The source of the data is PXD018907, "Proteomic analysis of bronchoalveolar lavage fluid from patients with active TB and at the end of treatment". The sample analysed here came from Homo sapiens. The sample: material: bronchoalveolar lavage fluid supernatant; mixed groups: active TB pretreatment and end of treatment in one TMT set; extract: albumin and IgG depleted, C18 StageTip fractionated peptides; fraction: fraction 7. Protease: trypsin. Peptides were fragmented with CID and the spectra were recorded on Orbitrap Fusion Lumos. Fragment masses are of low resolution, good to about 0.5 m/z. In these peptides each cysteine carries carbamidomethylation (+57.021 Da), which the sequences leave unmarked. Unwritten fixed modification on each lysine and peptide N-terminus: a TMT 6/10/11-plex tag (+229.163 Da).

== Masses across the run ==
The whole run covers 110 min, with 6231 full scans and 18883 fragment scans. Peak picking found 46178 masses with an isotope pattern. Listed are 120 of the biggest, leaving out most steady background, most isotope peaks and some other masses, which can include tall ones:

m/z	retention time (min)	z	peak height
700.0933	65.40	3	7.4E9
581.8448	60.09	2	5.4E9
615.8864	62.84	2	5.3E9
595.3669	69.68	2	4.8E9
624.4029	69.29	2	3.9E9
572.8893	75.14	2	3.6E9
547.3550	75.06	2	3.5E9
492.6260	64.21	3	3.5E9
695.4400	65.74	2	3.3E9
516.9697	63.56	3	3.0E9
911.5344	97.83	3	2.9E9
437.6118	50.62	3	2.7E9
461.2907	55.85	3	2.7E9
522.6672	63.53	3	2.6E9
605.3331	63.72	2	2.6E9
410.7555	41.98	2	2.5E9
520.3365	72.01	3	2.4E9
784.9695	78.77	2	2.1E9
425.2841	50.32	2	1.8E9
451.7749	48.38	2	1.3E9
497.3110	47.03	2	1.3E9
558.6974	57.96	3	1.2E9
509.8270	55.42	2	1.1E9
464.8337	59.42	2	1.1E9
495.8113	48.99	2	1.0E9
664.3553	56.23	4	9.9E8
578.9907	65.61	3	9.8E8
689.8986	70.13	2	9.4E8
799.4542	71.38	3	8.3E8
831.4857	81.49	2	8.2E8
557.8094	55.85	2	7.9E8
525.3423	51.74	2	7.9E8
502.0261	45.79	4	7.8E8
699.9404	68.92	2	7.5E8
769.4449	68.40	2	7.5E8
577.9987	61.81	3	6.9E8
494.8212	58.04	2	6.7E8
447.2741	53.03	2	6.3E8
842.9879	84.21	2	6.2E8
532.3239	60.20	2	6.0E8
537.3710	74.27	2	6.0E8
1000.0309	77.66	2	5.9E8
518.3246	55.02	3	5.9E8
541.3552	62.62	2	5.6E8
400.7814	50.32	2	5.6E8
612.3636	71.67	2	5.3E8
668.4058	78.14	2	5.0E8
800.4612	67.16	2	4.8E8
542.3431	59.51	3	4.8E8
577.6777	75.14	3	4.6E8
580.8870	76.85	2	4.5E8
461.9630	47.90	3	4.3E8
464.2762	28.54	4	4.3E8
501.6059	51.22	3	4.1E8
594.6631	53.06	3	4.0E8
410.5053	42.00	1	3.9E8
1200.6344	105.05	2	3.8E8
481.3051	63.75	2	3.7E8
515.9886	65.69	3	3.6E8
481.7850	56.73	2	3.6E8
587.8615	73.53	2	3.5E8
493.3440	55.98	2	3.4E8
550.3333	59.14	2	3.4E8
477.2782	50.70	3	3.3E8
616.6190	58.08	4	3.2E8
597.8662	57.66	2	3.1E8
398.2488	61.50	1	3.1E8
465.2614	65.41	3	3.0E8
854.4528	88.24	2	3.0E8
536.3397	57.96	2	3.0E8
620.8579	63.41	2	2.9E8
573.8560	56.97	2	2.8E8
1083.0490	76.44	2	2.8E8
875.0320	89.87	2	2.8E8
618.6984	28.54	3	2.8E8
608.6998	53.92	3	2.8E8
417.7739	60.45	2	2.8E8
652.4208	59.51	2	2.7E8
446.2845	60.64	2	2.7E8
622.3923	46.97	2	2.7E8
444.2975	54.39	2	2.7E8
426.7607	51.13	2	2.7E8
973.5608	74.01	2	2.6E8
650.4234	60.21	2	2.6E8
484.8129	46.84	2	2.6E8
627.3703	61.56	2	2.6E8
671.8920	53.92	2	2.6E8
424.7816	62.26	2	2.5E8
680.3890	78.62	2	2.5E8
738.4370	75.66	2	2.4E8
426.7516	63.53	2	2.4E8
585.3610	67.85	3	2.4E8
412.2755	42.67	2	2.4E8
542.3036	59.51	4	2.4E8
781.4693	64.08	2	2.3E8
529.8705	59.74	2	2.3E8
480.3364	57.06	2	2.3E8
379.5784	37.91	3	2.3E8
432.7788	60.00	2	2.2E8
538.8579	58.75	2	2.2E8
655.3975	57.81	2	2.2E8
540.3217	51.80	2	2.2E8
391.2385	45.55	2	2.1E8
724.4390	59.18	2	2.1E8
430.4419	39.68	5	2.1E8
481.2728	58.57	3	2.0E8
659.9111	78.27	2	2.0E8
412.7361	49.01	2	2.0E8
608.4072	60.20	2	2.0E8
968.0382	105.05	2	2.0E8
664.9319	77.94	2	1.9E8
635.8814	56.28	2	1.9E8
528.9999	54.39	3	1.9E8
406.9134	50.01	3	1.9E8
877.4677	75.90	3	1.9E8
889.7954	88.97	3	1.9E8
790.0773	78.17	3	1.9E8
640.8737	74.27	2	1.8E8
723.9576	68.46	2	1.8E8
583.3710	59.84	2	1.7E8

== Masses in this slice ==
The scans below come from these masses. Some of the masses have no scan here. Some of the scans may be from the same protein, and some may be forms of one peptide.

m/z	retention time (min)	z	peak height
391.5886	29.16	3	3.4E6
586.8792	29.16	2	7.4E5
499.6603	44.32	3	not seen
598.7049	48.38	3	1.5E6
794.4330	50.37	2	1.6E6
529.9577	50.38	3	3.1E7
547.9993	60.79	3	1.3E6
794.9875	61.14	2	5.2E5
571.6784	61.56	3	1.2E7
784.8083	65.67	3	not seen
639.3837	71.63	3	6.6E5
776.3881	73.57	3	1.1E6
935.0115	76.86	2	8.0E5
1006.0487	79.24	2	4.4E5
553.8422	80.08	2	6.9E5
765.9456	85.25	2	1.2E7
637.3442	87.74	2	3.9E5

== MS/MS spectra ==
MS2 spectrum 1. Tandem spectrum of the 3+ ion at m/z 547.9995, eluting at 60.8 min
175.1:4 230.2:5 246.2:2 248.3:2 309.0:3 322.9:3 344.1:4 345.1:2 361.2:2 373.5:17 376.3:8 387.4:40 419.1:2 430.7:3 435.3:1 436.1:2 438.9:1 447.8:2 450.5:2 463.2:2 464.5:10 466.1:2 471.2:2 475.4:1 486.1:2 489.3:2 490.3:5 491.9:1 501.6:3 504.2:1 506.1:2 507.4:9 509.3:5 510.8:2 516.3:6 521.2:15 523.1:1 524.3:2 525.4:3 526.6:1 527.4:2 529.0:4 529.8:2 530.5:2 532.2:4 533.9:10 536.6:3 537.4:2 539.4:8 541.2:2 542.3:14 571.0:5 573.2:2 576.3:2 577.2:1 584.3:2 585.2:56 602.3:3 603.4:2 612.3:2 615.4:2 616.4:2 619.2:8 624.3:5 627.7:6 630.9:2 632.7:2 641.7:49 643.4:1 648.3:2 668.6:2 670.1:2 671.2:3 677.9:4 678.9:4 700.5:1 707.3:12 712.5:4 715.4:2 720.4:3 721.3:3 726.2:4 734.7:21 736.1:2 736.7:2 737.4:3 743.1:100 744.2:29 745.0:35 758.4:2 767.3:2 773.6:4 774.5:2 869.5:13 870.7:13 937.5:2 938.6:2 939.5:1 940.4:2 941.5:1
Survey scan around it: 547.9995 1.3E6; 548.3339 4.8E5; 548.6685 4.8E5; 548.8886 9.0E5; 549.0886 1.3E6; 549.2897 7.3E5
ID: GKEPGLQIWR (secure, 99%)
From: Gelsolin (GSN, P06396)
Matched peaks:
y1 +R: 175.1
y4 +QIW: 602.3
y7 +PGL: 869.5
b3 +GKE: 773.6
b4 +P: 870.7
b5++ +G: 464.5
b6++ +L: 521.2
b7++ +Q: 585.2
b8++ +I: 641.7
b9++ +W: 734.7
p-H2O+++: 542.3
b3 M+1: 774.5

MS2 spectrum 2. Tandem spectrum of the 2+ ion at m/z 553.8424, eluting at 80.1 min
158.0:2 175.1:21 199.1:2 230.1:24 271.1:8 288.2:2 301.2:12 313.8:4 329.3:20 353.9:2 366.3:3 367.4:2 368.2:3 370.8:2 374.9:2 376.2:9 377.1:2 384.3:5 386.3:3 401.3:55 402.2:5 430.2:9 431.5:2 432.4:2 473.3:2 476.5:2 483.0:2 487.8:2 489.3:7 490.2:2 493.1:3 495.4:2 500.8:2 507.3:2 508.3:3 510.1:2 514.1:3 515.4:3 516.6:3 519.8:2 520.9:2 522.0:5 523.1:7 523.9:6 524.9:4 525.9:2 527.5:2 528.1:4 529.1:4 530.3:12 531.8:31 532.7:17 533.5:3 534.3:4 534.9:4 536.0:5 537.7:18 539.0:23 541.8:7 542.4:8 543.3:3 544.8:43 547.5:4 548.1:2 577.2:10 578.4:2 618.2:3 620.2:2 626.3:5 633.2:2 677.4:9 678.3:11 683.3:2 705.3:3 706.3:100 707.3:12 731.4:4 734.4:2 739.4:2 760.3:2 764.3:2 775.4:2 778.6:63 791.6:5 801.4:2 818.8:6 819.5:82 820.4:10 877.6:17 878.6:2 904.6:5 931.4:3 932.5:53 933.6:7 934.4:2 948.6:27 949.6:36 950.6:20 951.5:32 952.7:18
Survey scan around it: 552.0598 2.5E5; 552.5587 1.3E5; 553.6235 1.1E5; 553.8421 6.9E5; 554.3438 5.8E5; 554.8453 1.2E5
ID: VTFELLR (secure, 99%)
From: Alpha-1B-glycoprotein (A1BG, P04217)
Matched peaks:
y1 +R: 175.1
y2 +L: 288.2
y3 +L: 401.3
y4 +E: 530.3
y5 +F: 677.4
y6 +T: 778.6
b1 +V: 329.3
b2 +T: 430.2
b3 +F: 577.2
b4 +E: 706.3
b5 +L: 819.5
b6 +L: 932.5
y2-NH3: 271.1
y3-NH3: 384.3
a1: 301.2
p-H2O++: 544.8
b3 M+1: 578.4
b4 M+1: 707.3
b5 M+1: 820.4
b6 M+1: 933.6

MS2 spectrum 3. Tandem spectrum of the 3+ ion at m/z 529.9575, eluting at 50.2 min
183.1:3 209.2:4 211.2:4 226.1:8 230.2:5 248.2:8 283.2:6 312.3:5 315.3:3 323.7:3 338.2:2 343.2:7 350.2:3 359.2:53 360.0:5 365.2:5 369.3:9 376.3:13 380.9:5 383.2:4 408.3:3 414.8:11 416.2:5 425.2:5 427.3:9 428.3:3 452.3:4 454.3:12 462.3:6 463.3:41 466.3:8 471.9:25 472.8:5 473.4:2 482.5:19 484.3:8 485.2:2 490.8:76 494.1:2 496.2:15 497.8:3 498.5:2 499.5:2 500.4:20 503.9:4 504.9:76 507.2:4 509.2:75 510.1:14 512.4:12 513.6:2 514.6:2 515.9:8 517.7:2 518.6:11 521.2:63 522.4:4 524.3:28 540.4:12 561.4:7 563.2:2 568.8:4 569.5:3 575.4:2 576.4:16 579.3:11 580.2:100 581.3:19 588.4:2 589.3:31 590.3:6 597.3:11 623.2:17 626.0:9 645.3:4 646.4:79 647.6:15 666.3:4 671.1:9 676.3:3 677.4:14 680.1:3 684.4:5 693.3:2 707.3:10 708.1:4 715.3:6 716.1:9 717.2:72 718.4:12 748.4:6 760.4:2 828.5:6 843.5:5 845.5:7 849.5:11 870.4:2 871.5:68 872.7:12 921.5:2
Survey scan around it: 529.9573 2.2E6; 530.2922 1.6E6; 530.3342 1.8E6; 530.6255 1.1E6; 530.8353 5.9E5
ID: IFVGPQHAGNYR (secure, 99%)
From: Alpha-1B-glycoprotein (A1BG, P04217)
Matched peaks:
y2 +YR: 338.2
y3 +N: 452.3
y4 +G: 509.2
y5 +A: 580.2
y6 +H: 717.2
y6++: 359.2
y7 +Q: 845.5
y8++ +P: 471.9
y9++ +G: 500.4
y11++ +FV: 623.2
b1 +I: 343.2
b3 +FV: 589.3
b4 +G: 646.4
b6 +PQ: 871.5
b7++ +H: 504.9
b8++ +A: 540.4
b9++ +G: 568.8
b10++ +N: 626.0
b11++ +Y: 707.3
y5-NH3: 563.2
b6-H2O++: 427.3
a2: 462.3
a3: 561.4
y4 M+1: 510.1
y5 M+1: 581.3
b3 M+1: 590.3
y6 M+1: 718.4
b6 M+1: 872.7

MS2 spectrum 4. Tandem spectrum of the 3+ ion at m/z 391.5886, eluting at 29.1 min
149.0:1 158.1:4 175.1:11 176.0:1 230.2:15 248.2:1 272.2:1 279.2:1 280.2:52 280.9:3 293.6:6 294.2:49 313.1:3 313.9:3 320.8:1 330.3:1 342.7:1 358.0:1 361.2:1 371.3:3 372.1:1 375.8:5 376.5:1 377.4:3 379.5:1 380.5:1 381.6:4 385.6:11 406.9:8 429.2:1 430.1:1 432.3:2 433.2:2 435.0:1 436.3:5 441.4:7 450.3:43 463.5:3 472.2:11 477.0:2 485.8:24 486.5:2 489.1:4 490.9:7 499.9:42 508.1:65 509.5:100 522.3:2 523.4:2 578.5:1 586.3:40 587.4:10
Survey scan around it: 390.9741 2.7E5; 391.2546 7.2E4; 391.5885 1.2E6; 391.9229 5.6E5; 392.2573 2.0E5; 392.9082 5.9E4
ID: KPGASVR (secure, 99%)
From: Immunoglobulin epsilon heavy chain (P0DOX4)
Matched peaks:
y1 +R: 175.1
y5: 489.1
y6 +P: 586.3
y6++: 293.6
b3++ +KPG: 371.3
b4++ +A: 406.9
b5++ +S: 450.3
b6++ +V: 499.9
y1-NH3: 158.1
y5-NH3: 472.2
p-H2O+++: 385.6

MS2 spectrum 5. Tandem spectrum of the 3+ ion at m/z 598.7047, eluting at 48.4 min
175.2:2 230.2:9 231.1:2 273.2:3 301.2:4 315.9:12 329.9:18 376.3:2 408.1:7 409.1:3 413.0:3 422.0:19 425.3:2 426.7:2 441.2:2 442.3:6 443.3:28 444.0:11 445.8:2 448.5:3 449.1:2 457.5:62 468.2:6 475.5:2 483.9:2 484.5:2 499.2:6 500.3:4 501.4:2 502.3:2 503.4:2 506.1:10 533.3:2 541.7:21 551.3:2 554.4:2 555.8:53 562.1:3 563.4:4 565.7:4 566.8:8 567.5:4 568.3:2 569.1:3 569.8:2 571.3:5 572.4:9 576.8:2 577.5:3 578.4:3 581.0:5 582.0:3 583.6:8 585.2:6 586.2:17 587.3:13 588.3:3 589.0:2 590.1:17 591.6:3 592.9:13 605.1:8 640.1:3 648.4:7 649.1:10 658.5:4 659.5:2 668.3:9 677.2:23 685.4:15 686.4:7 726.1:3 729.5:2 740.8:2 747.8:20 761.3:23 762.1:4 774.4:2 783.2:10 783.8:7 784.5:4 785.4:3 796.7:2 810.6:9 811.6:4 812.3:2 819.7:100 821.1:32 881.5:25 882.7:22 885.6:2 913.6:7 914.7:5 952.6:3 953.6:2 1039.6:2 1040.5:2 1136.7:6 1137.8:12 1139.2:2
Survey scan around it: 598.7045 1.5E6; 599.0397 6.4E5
ID: AKPSAPVVSGPAVR (secure, 99%)
From: Signal-regulatory protein beta-1 (SIRPB1, O00241)
Matched peaks:
y4: 442.3
y5 +G: 499.2
y6 +S: 586.2
y7 +V: 685.4
y8 +V: 784.5
y9 +P: 881.5
y10 +A: 952.6
y12 +PS: 1136.7
y13++ +K: 747.8
b1 +A: 301.2
b2 +K: 658.5
b2++: 329.9
b4++ +PS: 422.0
b5 +A: 913.6
b5++: 457.5
b6++ +P: 506.1
b7++ +V: 555.8
b8++ +V: 605.1
b9++ +S: 648.4
b10++ +G: 677.2
b12++ +PA: 761.3
b13++ +V: 810.6
a1: 273.2
p-H2O+++: 592.9
b2 M+1: 659.5
y7 M+1: 686.4
y8 M+1: 785.4
y10 M+1: 953.6

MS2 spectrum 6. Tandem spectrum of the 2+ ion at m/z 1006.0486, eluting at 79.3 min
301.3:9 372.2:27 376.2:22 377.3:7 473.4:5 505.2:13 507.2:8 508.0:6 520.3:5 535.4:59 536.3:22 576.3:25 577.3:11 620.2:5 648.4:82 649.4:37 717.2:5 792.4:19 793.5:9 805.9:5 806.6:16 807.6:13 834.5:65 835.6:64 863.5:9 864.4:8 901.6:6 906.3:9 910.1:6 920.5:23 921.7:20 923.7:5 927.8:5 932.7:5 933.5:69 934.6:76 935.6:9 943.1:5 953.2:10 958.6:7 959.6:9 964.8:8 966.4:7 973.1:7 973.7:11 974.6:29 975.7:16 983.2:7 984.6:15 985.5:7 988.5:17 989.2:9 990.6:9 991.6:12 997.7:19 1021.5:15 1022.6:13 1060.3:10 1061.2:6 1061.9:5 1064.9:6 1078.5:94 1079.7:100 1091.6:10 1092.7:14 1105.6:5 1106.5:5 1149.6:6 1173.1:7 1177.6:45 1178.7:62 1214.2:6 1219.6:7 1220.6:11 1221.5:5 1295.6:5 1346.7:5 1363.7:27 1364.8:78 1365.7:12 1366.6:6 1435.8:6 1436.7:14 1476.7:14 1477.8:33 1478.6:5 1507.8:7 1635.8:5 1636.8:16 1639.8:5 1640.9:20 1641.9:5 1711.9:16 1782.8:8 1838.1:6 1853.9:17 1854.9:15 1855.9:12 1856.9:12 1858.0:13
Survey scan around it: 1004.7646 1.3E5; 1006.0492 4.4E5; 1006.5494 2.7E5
ID: AAYLWVGTGASEAEK (secure, 99%)
From: Gelsolin (GSN, P06396)
Matched peaks:
y1 +K: 376.2
y2 +E: 505.2
y3 +A: 576.3
y5 +SE: 792.4
y6 +A: 863.5
y7 +G: 920.5
y8 +T: 1021.5
y9 +G: 1078.5
y10 +V: 1177.6
y11 +W: 1363.7
y12 +L: 1476.7
y13 +Y: 1639.8
b1 +A: 301.3
b2 +A: 372.2
b3 +Y: 535.4
b4 +L: 648.4
b5 +W: 834.5
b6 +V: 933.5
b7 +G: 990.6
b8 +T: 1091.6
b10 +GA: 1219.6
b12 +SE: 1435.8
b14 +AE: 1635.8
y11-NH3: 1346.7
a3: 507.2
y1 M+1: 377.3
b3 M+1: 536.3
y3 M+1: 577.3
b4 M+1: 649.4
y5 M+1: 793.5

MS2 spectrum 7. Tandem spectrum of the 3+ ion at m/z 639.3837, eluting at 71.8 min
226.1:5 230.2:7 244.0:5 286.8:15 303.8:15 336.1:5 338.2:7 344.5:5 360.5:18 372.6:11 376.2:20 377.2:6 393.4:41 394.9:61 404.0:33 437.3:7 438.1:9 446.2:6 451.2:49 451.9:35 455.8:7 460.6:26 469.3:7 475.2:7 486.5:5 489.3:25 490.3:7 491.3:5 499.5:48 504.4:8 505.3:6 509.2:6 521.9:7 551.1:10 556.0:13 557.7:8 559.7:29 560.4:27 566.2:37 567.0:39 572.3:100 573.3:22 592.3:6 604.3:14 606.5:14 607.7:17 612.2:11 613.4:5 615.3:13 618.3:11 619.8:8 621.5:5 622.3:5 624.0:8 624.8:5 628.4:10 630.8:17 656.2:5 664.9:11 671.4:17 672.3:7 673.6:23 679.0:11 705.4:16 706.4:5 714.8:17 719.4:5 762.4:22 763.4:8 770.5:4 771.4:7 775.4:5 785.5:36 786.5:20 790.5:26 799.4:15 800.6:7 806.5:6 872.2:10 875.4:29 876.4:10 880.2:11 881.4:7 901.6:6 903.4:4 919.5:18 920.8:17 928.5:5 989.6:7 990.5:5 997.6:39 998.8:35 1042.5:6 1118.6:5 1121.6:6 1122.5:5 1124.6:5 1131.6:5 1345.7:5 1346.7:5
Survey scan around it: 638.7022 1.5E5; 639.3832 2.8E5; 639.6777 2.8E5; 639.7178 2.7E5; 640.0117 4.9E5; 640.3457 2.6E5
ID: APAHLSLPDPQALK (secure, 99%)
From: Progranulin (GRN, P28799)
Matched peaks:
y1 +K: 376.2
y2 +L: 489.3
y3 +A: 560.4
y5 +PQ: 785.5
y5++: 393.4
y7 +PD: 997.6
y7++: 499.5
y8++ +L: 556.0
b3 +APA: 469.3
b4++ +H: 303.8
b5 +L: 719.4
b5++: 360.5
b6 +S: 806.5
b6++: 404.0
b7 +L: 919.5
b7++: 460.6
b9 +PD: 1131.6
b9++: 566.2
b10++ +P: 615.3
b11++ +Q: 679.0
y13-H2O++: 799.4
b12-H2O++: 705.4
b13-NH3++ or b13-H2O++: 762.4
y1 M+1: 377.2
y5 M+1: 786.5

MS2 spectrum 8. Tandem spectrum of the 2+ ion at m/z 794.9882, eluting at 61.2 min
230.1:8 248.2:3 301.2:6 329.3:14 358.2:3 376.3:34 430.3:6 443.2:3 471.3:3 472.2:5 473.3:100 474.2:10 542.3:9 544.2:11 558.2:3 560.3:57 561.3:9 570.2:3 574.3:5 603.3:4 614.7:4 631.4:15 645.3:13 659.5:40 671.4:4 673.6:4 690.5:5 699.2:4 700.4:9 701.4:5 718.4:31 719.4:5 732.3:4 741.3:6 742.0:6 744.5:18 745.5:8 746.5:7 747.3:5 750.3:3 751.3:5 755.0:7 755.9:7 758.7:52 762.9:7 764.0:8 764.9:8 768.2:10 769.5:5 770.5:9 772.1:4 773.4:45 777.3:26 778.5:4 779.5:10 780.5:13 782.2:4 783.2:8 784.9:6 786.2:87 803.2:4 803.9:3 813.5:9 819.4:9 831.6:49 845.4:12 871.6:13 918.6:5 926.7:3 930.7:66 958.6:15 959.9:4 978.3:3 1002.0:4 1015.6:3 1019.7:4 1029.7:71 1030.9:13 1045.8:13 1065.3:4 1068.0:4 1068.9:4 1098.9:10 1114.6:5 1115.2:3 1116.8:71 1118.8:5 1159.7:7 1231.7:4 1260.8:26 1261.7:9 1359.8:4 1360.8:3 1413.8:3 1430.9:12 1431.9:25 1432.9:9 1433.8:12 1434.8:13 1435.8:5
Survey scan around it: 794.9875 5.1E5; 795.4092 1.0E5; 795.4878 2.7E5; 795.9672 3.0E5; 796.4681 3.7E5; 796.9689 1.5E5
ID: VTNSSIVVSPK (secure, 99%)
From: F-box only protein 6 (FBXO6, Q9NRD1)
Matched peaks:
y1 +K: 376.3
y2 +P: 473.3
y3 +S: 560.3
y4 +V: 659.5
y5 +V: 758.7
y6 +I: 871.6
y7 +S: 958.6
y8 +S: 1045.8
y9 +N: 1159.7
y10 +T: 1260.8
b1 +V: 329.3
b2 +T: 430.3
b4 +NS: 631.4
b5 +S: 718.4
b6 +I: 831.6
b7 +V: 930.7
b8 +V: 1029.7
b9 +S: 1116.8
y1-H2O: 358.2
y3-H2O: 542.3
b5-H2O: 700.4
b6-H2O: 813.5
a1: 301.2
p-H2O++: 786.2
y2 M+1: 474.2
y3 M+1: 561.3
b5 M+1: 719.4
y10 M+1: 1261.7

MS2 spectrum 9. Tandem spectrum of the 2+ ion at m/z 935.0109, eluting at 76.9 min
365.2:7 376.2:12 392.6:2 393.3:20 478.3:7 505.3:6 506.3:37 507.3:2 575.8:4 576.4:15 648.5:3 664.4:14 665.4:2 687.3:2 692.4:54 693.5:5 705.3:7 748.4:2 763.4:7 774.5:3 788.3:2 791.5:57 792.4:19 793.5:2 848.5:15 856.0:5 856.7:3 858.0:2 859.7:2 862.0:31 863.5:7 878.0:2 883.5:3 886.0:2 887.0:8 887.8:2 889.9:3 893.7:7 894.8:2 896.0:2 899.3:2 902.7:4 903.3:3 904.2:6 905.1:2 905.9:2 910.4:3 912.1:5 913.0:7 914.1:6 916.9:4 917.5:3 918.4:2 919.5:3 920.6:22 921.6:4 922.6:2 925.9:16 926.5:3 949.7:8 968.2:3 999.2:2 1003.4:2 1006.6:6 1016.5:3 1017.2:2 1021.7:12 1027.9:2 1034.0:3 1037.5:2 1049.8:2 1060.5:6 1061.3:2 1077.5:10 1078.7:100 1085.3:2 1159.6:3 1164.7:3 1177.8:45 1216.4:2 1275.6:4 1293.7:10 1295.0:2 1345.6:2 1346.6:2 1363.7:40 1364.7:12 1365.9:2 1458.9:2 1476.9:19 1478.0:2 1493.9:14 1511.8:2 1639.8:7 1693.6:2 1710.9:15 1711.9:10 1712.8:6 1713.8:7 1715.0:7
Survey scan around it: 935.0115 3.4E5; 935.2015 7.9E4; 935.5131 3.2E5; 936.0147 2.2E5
Relative to scan 6, this peptide measures about 142.08 Da lighter. Recurring here: scan 6's y5, y6, y7, y8, y9, y10, y11 and y12. Moved by the same mass: that scan's b3 to 393.3 (b1 here), b4 to 506.3 (b2 here), b5 to 692.4 (b3 here), b6 to 791.5 (b4 here), b7 to 848.5 (b5 here).
ID: YLWVGTGASEAEK (secure, 99%)
From: Gelsolin (GSN, P06396)
Matched peaks:
y1 +K: 376.2
y2 +E: 505.3
y3 +A: 576.4
y5 +SE: 792.4
y6 +A: 863.5
y7 +G: 920.6
y8 +T: 1021.7
y9 +G: 1078.7
y10 +V: 1177.8
y11 +W: 1363.7
y12 +L: 1476.9
b1 +Y: 393.3
b2 +L: 506.3
b3 +W: 692.4
b4 +V: 791.5
b5 +G: 848.5
b6 +T: 949.7
b7 +G: 1006.6
b8 +A: 1077.5
b9 +S: 1164.7
b10 +E: 1293.7
b12 +AE: 1493.9
y10-H2O: 1159.6
y12-H2O: 1458.9
b10-H2O: 1275.6
a1: 365.2
a2: 478.3
a3: 664.4
p-H2O++: 925.9
b2 M+1: 507.3
b3 M+1: 693.5
y5 M+1: 793.5
y12 M+1: 1478.0

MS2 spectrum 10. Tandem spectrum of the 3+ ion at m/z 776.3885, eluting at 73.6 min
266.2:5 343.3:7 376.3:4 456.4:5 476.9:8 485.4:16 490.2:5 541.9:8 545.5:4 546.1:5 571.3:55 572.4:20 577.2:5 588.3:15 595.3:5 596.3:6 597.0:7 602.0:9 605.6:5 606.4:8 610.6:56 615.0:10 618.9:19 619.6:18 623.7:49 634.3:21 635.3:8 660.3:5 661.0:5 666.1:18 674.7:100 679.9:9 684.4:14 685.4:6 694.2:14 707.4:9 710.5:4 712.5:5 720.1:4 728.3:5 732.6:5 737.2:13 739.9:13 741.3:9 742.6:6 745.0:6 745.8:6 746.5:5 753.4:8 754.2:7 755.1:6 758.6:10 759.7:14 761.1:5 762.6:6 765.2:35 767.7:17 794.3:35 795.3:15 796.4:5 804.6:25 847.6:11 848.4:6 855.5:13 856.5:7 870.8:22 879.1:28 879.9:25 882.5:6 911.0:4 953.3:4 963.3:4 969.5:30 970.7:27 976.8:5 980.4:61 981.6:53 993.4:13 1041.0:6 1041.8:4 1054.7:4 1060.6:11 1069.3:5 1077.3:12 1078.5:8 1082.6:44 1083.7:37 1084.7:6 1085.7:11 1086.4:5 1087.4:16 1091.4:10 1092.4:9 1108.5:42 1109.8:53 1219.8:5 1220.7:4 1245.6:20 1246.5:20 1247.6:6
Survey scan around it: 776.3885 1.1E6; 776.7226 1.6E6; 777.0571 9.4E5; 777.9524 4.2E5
ID: ILDLGNNIHQWCGSNSNR (secure, 99%)
From: Gelsolin (GSN, P06396)
Matched peaks:
y3 +SNR: 376.3
y4 +N: 490.2
y5 +S: 577.2
y6 +G: 634.3
y7 +C: 794.3
y8 +W: 980.4
y9 +Q: 1108.5
y10 +H: 1245.6
y10++: 623.7
y11++ +I: 679.9
y12++ +N: 737.2
y15++ +LGN: 879.1
y17++ +LD: 993.4
b1 +I: 343.3
b2 +L: 456.4
b3 +D: 571.3
b4 +L: 684.4
b5 +G: 741.3
b6 +N: 855.5
b7 +N: 969.5
b8 +I: 1082.6
b9 +H: 1219.8
b9++: 610.6
b10++ +Q: 674.7
b11++ +W: 767.7
b12++ +C: 847.6
b17++: 1077.3
y9-NH3: 1091.4
b11-H2O++: 758.6
a8: 1054.7
b3 M+1: 572.4
y6 M+1: 635.3
b4 M+1: 685.4
y7 M+1: 795.3
b6 M+1: 856.5
b8 M+1: 1083.7
y9-NH3 M+1: 1092.4
b9 M+1: 1220.7

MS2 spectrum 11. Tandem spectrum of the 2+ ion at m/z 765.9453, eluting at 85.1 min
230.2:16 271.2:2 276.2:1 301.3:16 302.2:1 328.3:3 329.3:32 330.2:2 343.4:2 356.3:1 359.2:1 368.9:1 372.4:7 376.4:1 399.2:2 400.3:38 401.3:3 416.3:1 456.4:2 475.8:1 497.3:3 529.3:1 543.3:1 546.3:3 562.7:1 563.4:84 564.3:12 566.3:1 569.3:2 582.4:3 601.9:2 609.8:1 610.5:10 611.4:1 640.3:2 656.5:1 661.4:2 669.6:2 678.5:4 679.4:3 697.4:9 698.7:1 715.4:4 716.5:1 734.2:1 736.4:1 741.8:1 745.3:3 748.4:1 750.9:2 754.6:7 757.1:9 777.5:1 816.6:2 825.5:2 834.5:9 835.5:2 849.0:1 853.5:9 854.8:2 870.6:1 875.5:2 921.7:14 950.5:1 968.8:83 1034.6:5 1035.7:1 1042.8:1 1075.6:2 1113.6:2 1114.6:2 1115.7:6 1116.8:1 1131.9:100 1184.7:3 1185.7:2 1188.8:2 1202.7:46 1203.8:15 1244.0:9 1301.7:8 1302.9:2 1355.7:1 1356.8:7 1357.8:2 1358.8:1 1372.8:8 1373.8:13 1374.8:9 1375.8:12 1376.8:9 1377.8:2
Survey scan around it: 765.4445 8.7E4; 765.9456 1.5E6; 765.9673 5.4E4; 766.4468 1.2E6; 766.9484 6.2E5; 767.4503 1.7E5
ID: VAPLSGVDFQLR (secure, 99%)
From: Alpha-1B-glycoprotein (A1BG, P04217)
Matched peaks:
y4: 563.4
y5 +D: 678.5
y7 +GV: 834.5
y8 +S: 921.7
y9 +L: 1034.6
y11 +AP: 1202.7
y11++: 601.9
b1 +V: 329.3
b2 +A: 400.3
b3 +P: 497.3
b4 +L: 610.5
b5 +S: 697.4
b6 +G: 754.6
b7 +V: 853.5
b8 +D: 968.8
b9 +F: 1115.7
b11 +QL: 1356.8
y4-NH3: 546.3
y5-NH3: 661.4
y10-NH3: 1114.6
y11-H2O: 1184.7
a1: 301.3
a2: 372.4
a4: 582.4
a7: 825.5
p-H2O++: 757.1
b2 M+1: 401.3
y4 M+1: 564.3
b4 M+1: 611.4
y9 M+1: 1035.7
b9 M+1: 1116.8
y11 M+1: 1203.8
b11 M+1: 1357.8

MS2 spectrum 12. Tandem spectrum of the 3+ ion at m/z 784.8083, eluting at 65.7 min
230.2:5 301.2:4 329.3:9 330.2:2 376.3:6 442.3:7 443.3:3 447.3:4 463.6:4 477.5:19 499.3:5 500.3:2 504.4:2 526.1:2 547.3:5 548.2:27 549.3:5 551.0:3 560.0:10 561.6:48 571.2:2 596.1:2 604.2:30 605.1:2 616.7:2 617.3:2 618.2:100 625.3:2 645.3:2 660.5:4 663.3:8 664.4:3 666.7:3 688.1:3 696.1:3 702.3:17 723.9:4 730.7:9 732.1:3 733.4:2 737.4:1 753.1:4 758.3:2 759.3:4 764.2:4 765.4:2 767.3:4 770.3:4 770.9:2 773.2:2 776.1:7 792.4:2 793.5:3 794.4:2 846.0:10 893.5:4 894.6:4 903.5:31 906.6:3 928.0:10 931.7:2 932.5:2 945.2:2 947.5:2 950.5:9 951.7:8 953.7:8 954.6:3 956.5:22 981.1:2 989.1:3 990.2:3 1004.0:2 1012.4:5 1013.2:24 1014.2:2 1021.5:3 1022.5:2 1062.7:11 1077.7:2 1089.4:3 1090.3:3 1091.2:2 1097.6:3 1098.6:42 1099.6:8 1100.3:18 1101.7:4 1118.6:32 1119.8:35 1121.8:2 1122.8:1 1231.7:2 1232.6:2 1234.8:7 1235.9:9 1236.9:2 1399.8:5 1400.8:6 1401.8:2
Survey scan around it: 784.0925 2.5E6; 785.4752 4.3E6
ID: VLGPKPALPAGTEDTAK (secure, 99%)
From: Gelsolin (GSN, P06396)
Matched peaks:
y1 +K: 376.3
y2 +A: 447.3
y3 +T: 548.2
y4 +D: 663.3
y5 +E: 792.4
y6 +T: 893.5
y7 +G: 950.5
y8 +A: 1021.5
y9 +P: 1118.6
y9++: 560.0
y10 +L: 1231.7
y12 +PA: 1399.8
y15++ +GPK: 956.5
b1 +V: 329.3
b2 +L: 442.3
b3 +G: 499.3
b5++ +PK: 477.5
b7++ +PA: 561.6
b8 +L: 1234.8
b8++: 618.2
b10++ +PA: 702.3
b11++ +G: 730.7
b13++ +TE: 846.0
b16++ +DTA: 989.1
a1: 301.2
b2 M+1: 443.3
b3 M+1: 500.3
y3 M+1: 549.3
y4 M+1: 664.4
y8 M+1: 1022.5
y10 M+1: 1232.6

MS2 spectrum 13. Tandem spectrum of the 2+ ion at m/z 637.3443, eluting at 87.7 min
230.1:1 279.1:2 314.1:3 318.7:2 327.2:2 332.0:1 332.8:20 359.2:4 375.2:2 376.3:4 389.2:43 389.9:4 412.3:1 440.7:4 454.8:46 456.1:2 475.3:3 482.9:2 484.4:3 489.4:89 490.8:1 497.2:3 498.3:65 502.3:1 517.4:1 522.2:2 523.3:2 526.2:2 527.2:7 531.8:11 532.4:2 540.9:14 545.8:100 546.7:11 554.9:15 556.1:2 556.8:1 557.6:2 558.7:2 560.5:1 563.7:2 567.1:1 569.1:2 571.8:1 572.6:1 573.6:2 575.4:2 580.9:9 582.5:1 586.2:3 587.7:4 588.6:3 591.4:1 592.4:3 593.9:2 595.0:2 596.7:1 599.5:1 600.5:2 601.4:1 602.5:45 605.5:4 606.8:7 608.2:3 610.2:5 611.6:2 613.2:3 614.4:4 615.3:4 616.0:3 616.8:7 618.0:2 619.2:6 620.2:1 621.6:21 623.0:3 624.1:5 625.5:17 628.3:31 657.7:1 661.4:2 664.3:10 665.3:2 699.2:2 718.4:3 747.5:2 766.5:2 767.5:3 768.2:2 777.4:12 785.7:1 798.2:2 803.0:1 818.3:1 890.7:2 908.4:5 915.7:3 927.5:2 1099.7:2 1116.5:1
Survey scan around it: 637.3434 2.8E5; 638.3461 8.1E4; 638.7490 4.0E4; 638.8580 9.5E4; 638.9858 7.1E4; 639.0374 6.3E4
ID: EPAHLMSLF (secure, 98%)
From: Gelsolin (GSN, P06396)
Matched peaks:
y4: 497.2
y5 +L: 610.2
b1 +E: 359.2
b3 +PA: 527.2
b4 +H: 664.3
b4++: 332.8
b5 +L: 777.4
b5++: 389.2
b6 +M: 908.4
b6++: 454.8
b7++ +S: 498.3
b8++ +L: 554.9
b7-H2O++: 489.4
p-H2O++: 628.3
b4 M+1: 665.3

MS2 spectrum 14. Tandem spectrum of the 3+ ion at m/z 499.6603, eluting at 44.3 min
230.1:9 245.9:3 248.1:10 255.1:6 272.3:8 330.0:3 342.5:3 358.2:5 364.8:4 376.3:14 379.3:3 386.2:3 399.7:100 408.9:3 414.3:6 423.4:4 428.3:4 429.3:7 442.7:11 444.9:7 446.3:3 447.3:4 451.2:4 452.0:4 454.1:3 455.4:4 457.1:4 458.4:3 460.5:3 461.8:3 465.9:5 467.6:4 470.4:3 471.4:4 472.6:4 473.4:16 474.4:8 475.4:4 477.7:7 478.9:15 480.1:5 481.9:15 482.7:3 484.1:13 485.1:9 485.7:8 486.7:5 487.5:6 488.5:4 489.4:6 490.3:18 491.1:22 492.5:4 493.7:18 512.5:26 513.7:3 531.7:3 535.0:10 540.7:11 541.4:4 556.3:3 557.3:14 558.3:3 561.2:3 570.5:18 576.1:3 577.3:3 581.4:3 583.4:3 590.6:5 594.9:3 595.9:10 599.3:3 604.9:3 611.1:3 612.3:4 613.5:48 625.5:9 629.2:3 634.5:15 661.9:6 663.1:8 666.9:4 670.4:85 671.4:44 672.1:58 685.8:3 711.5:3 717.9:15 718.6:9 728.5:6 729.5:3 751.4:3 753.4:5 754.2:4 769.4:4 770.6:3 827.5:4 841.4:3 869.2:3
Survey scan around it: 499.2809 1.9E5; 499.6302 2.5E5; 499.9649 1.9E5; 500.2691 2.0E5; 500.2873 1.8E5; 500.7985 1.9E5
ID: QAQIVVKPR (secure, 99%)
From: Coiled-coil domain-containing protein 43 (CCDC43, Q96MW1)
Matched peaks:
y2 +PR: 272.3
y4 +VK: 728.5
y5 +V: 827.5
y7++ +QI: 535.0
y8++ +A: 570.5
b1 +Q: 358.2
b2 +A: 429.3
b3 +Q: 557.3
b4 +I: 670.4
b5 +V: 769.4
b7++ +VK: 613.5
b5-H2O++: 376.3
p-H2O+++: 493.7
b3 M+1: 558.3
b4 M+1: 671.4
y4 M+1: 729.5

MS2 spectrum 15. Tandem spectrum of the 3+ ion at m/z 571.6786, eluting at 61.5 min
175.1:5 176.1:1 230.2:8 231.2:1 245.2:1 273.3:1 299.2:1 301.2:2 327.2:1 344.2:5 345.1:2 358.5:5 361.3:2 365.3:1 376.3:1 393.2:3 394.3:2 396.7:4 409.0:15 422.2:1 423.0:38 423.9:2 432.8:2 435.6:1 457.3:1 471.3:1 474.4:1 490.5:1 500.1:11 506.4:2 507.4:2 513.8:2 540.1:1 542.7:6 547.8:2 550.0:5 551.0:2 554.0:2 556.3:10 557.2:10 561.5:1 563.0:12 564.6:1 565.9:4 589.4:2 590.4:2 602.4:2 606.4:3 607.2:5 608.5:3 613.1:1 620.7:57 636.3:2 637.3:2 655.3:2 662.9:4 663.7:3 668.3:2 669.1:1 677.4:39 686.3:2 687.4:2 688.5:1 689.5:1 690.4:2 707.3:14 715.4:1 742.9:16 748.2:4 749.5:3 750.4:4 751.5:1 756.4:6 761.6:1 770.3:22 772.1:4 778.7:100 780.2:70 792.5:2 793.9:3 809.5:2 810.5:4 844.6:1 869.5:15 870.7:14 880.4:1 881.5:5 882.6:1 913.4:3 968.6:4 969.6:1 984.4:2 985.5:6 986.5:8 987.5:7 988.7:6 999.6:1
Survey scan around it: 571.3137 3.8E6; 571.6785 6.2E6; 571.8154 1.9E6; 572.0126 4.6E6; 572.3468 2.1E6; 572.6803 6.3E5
Compared with scan 1, this peptide measures about 71.04 Da heavier. Recurring here: scan 1's y1 and y7. Moved by the same mass, divided by the ion's charge: scan 1's b6++ to 556.3 (b7++ here), b7++ to 620.7 (b8++ here), b8++ to 677.4 (b9++ here), b9++ to 770.3 (b10++ here).
ID: AGKEPGLQIWR (secure, 99%)
From: Gelsolin (GSN, P06396)
Matched peaks:
y1 +R: 175.1
y7: 869.5
y10++ +GKE: 707.3
b1 +A: 301.2
b4++ +GKE: 423.0
b7++ +PGL: 556.3
b8++ +Q: 620.7
b9++ +I: 677.4
b10++ +W: 770.3
y2-NH3: 344.2
b6++ or y8++: 500.1

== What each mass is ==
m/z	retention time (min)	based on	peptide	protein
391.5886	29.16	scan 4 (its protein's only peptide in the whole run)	KPGASVR	Immunoglobulin epsilon heavy chain (P0DOX4) (rests on one peptide)
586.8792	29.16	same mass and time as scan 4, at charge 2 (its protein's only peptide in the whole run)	KPGASVR	Immunoglobulin epsilon heavy chain (P0DOX4) (rests on one peptide)
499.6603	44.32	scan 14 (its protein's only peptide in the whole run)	QAQIVVKPR	CCDC43 (rests on one peptide)
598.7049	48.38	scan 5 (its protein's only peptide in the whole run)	AKPSAPVVSGPAVR	SIRPB1 (rests on one peptide)
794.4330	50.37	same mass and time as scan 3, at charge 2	IFVGPQHAGNYR	A1BG
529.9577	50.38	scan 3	IFVGPQHAGNYR	A1BG
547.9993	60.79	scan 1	GKEPGLQIWR	GSN
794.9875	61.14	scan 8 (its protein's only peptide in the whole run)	VTNSSIVVSPK	FBXO6 (rests on one peptide)
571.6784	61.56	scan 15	AGKEPGLQIWR	GSN
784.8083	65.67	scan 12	VLGPKPALPAGTEDTAK	GSN
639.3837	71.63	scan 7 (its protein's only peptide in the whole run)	APAHLSLPDPQALK	GRN (rests on one peptide)
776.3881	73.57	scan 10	ILDLGNNIHQWCGSNSNR	GSN
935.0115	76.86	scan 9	YLWVGTGASEAEK	GSN
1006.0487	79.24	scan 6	AAYLWVGTGASEAEK	GSN
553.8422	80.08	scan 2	VTFELLR	A1BG
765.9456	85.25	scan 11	VAPLSGVDFQLR	A1BG
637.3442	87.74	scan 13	EPAHLMSLF	GSN

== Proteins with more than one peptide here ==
- Scans 1, 6, 9, 10, 12, 13 and 15: 7 peptides of Gelsolin (GSN, P06396). These scans cover residues 62-72, 217-234, 273-289, 531-539 and 601-615 of its 782 residues.
- Scans 2, 3 and 11: 3 peptides of Alpha-1B-glycoprotein (A1BG, P04217). These scans cover residues 233-244, 430-436 and 458-469 of its 495 residues.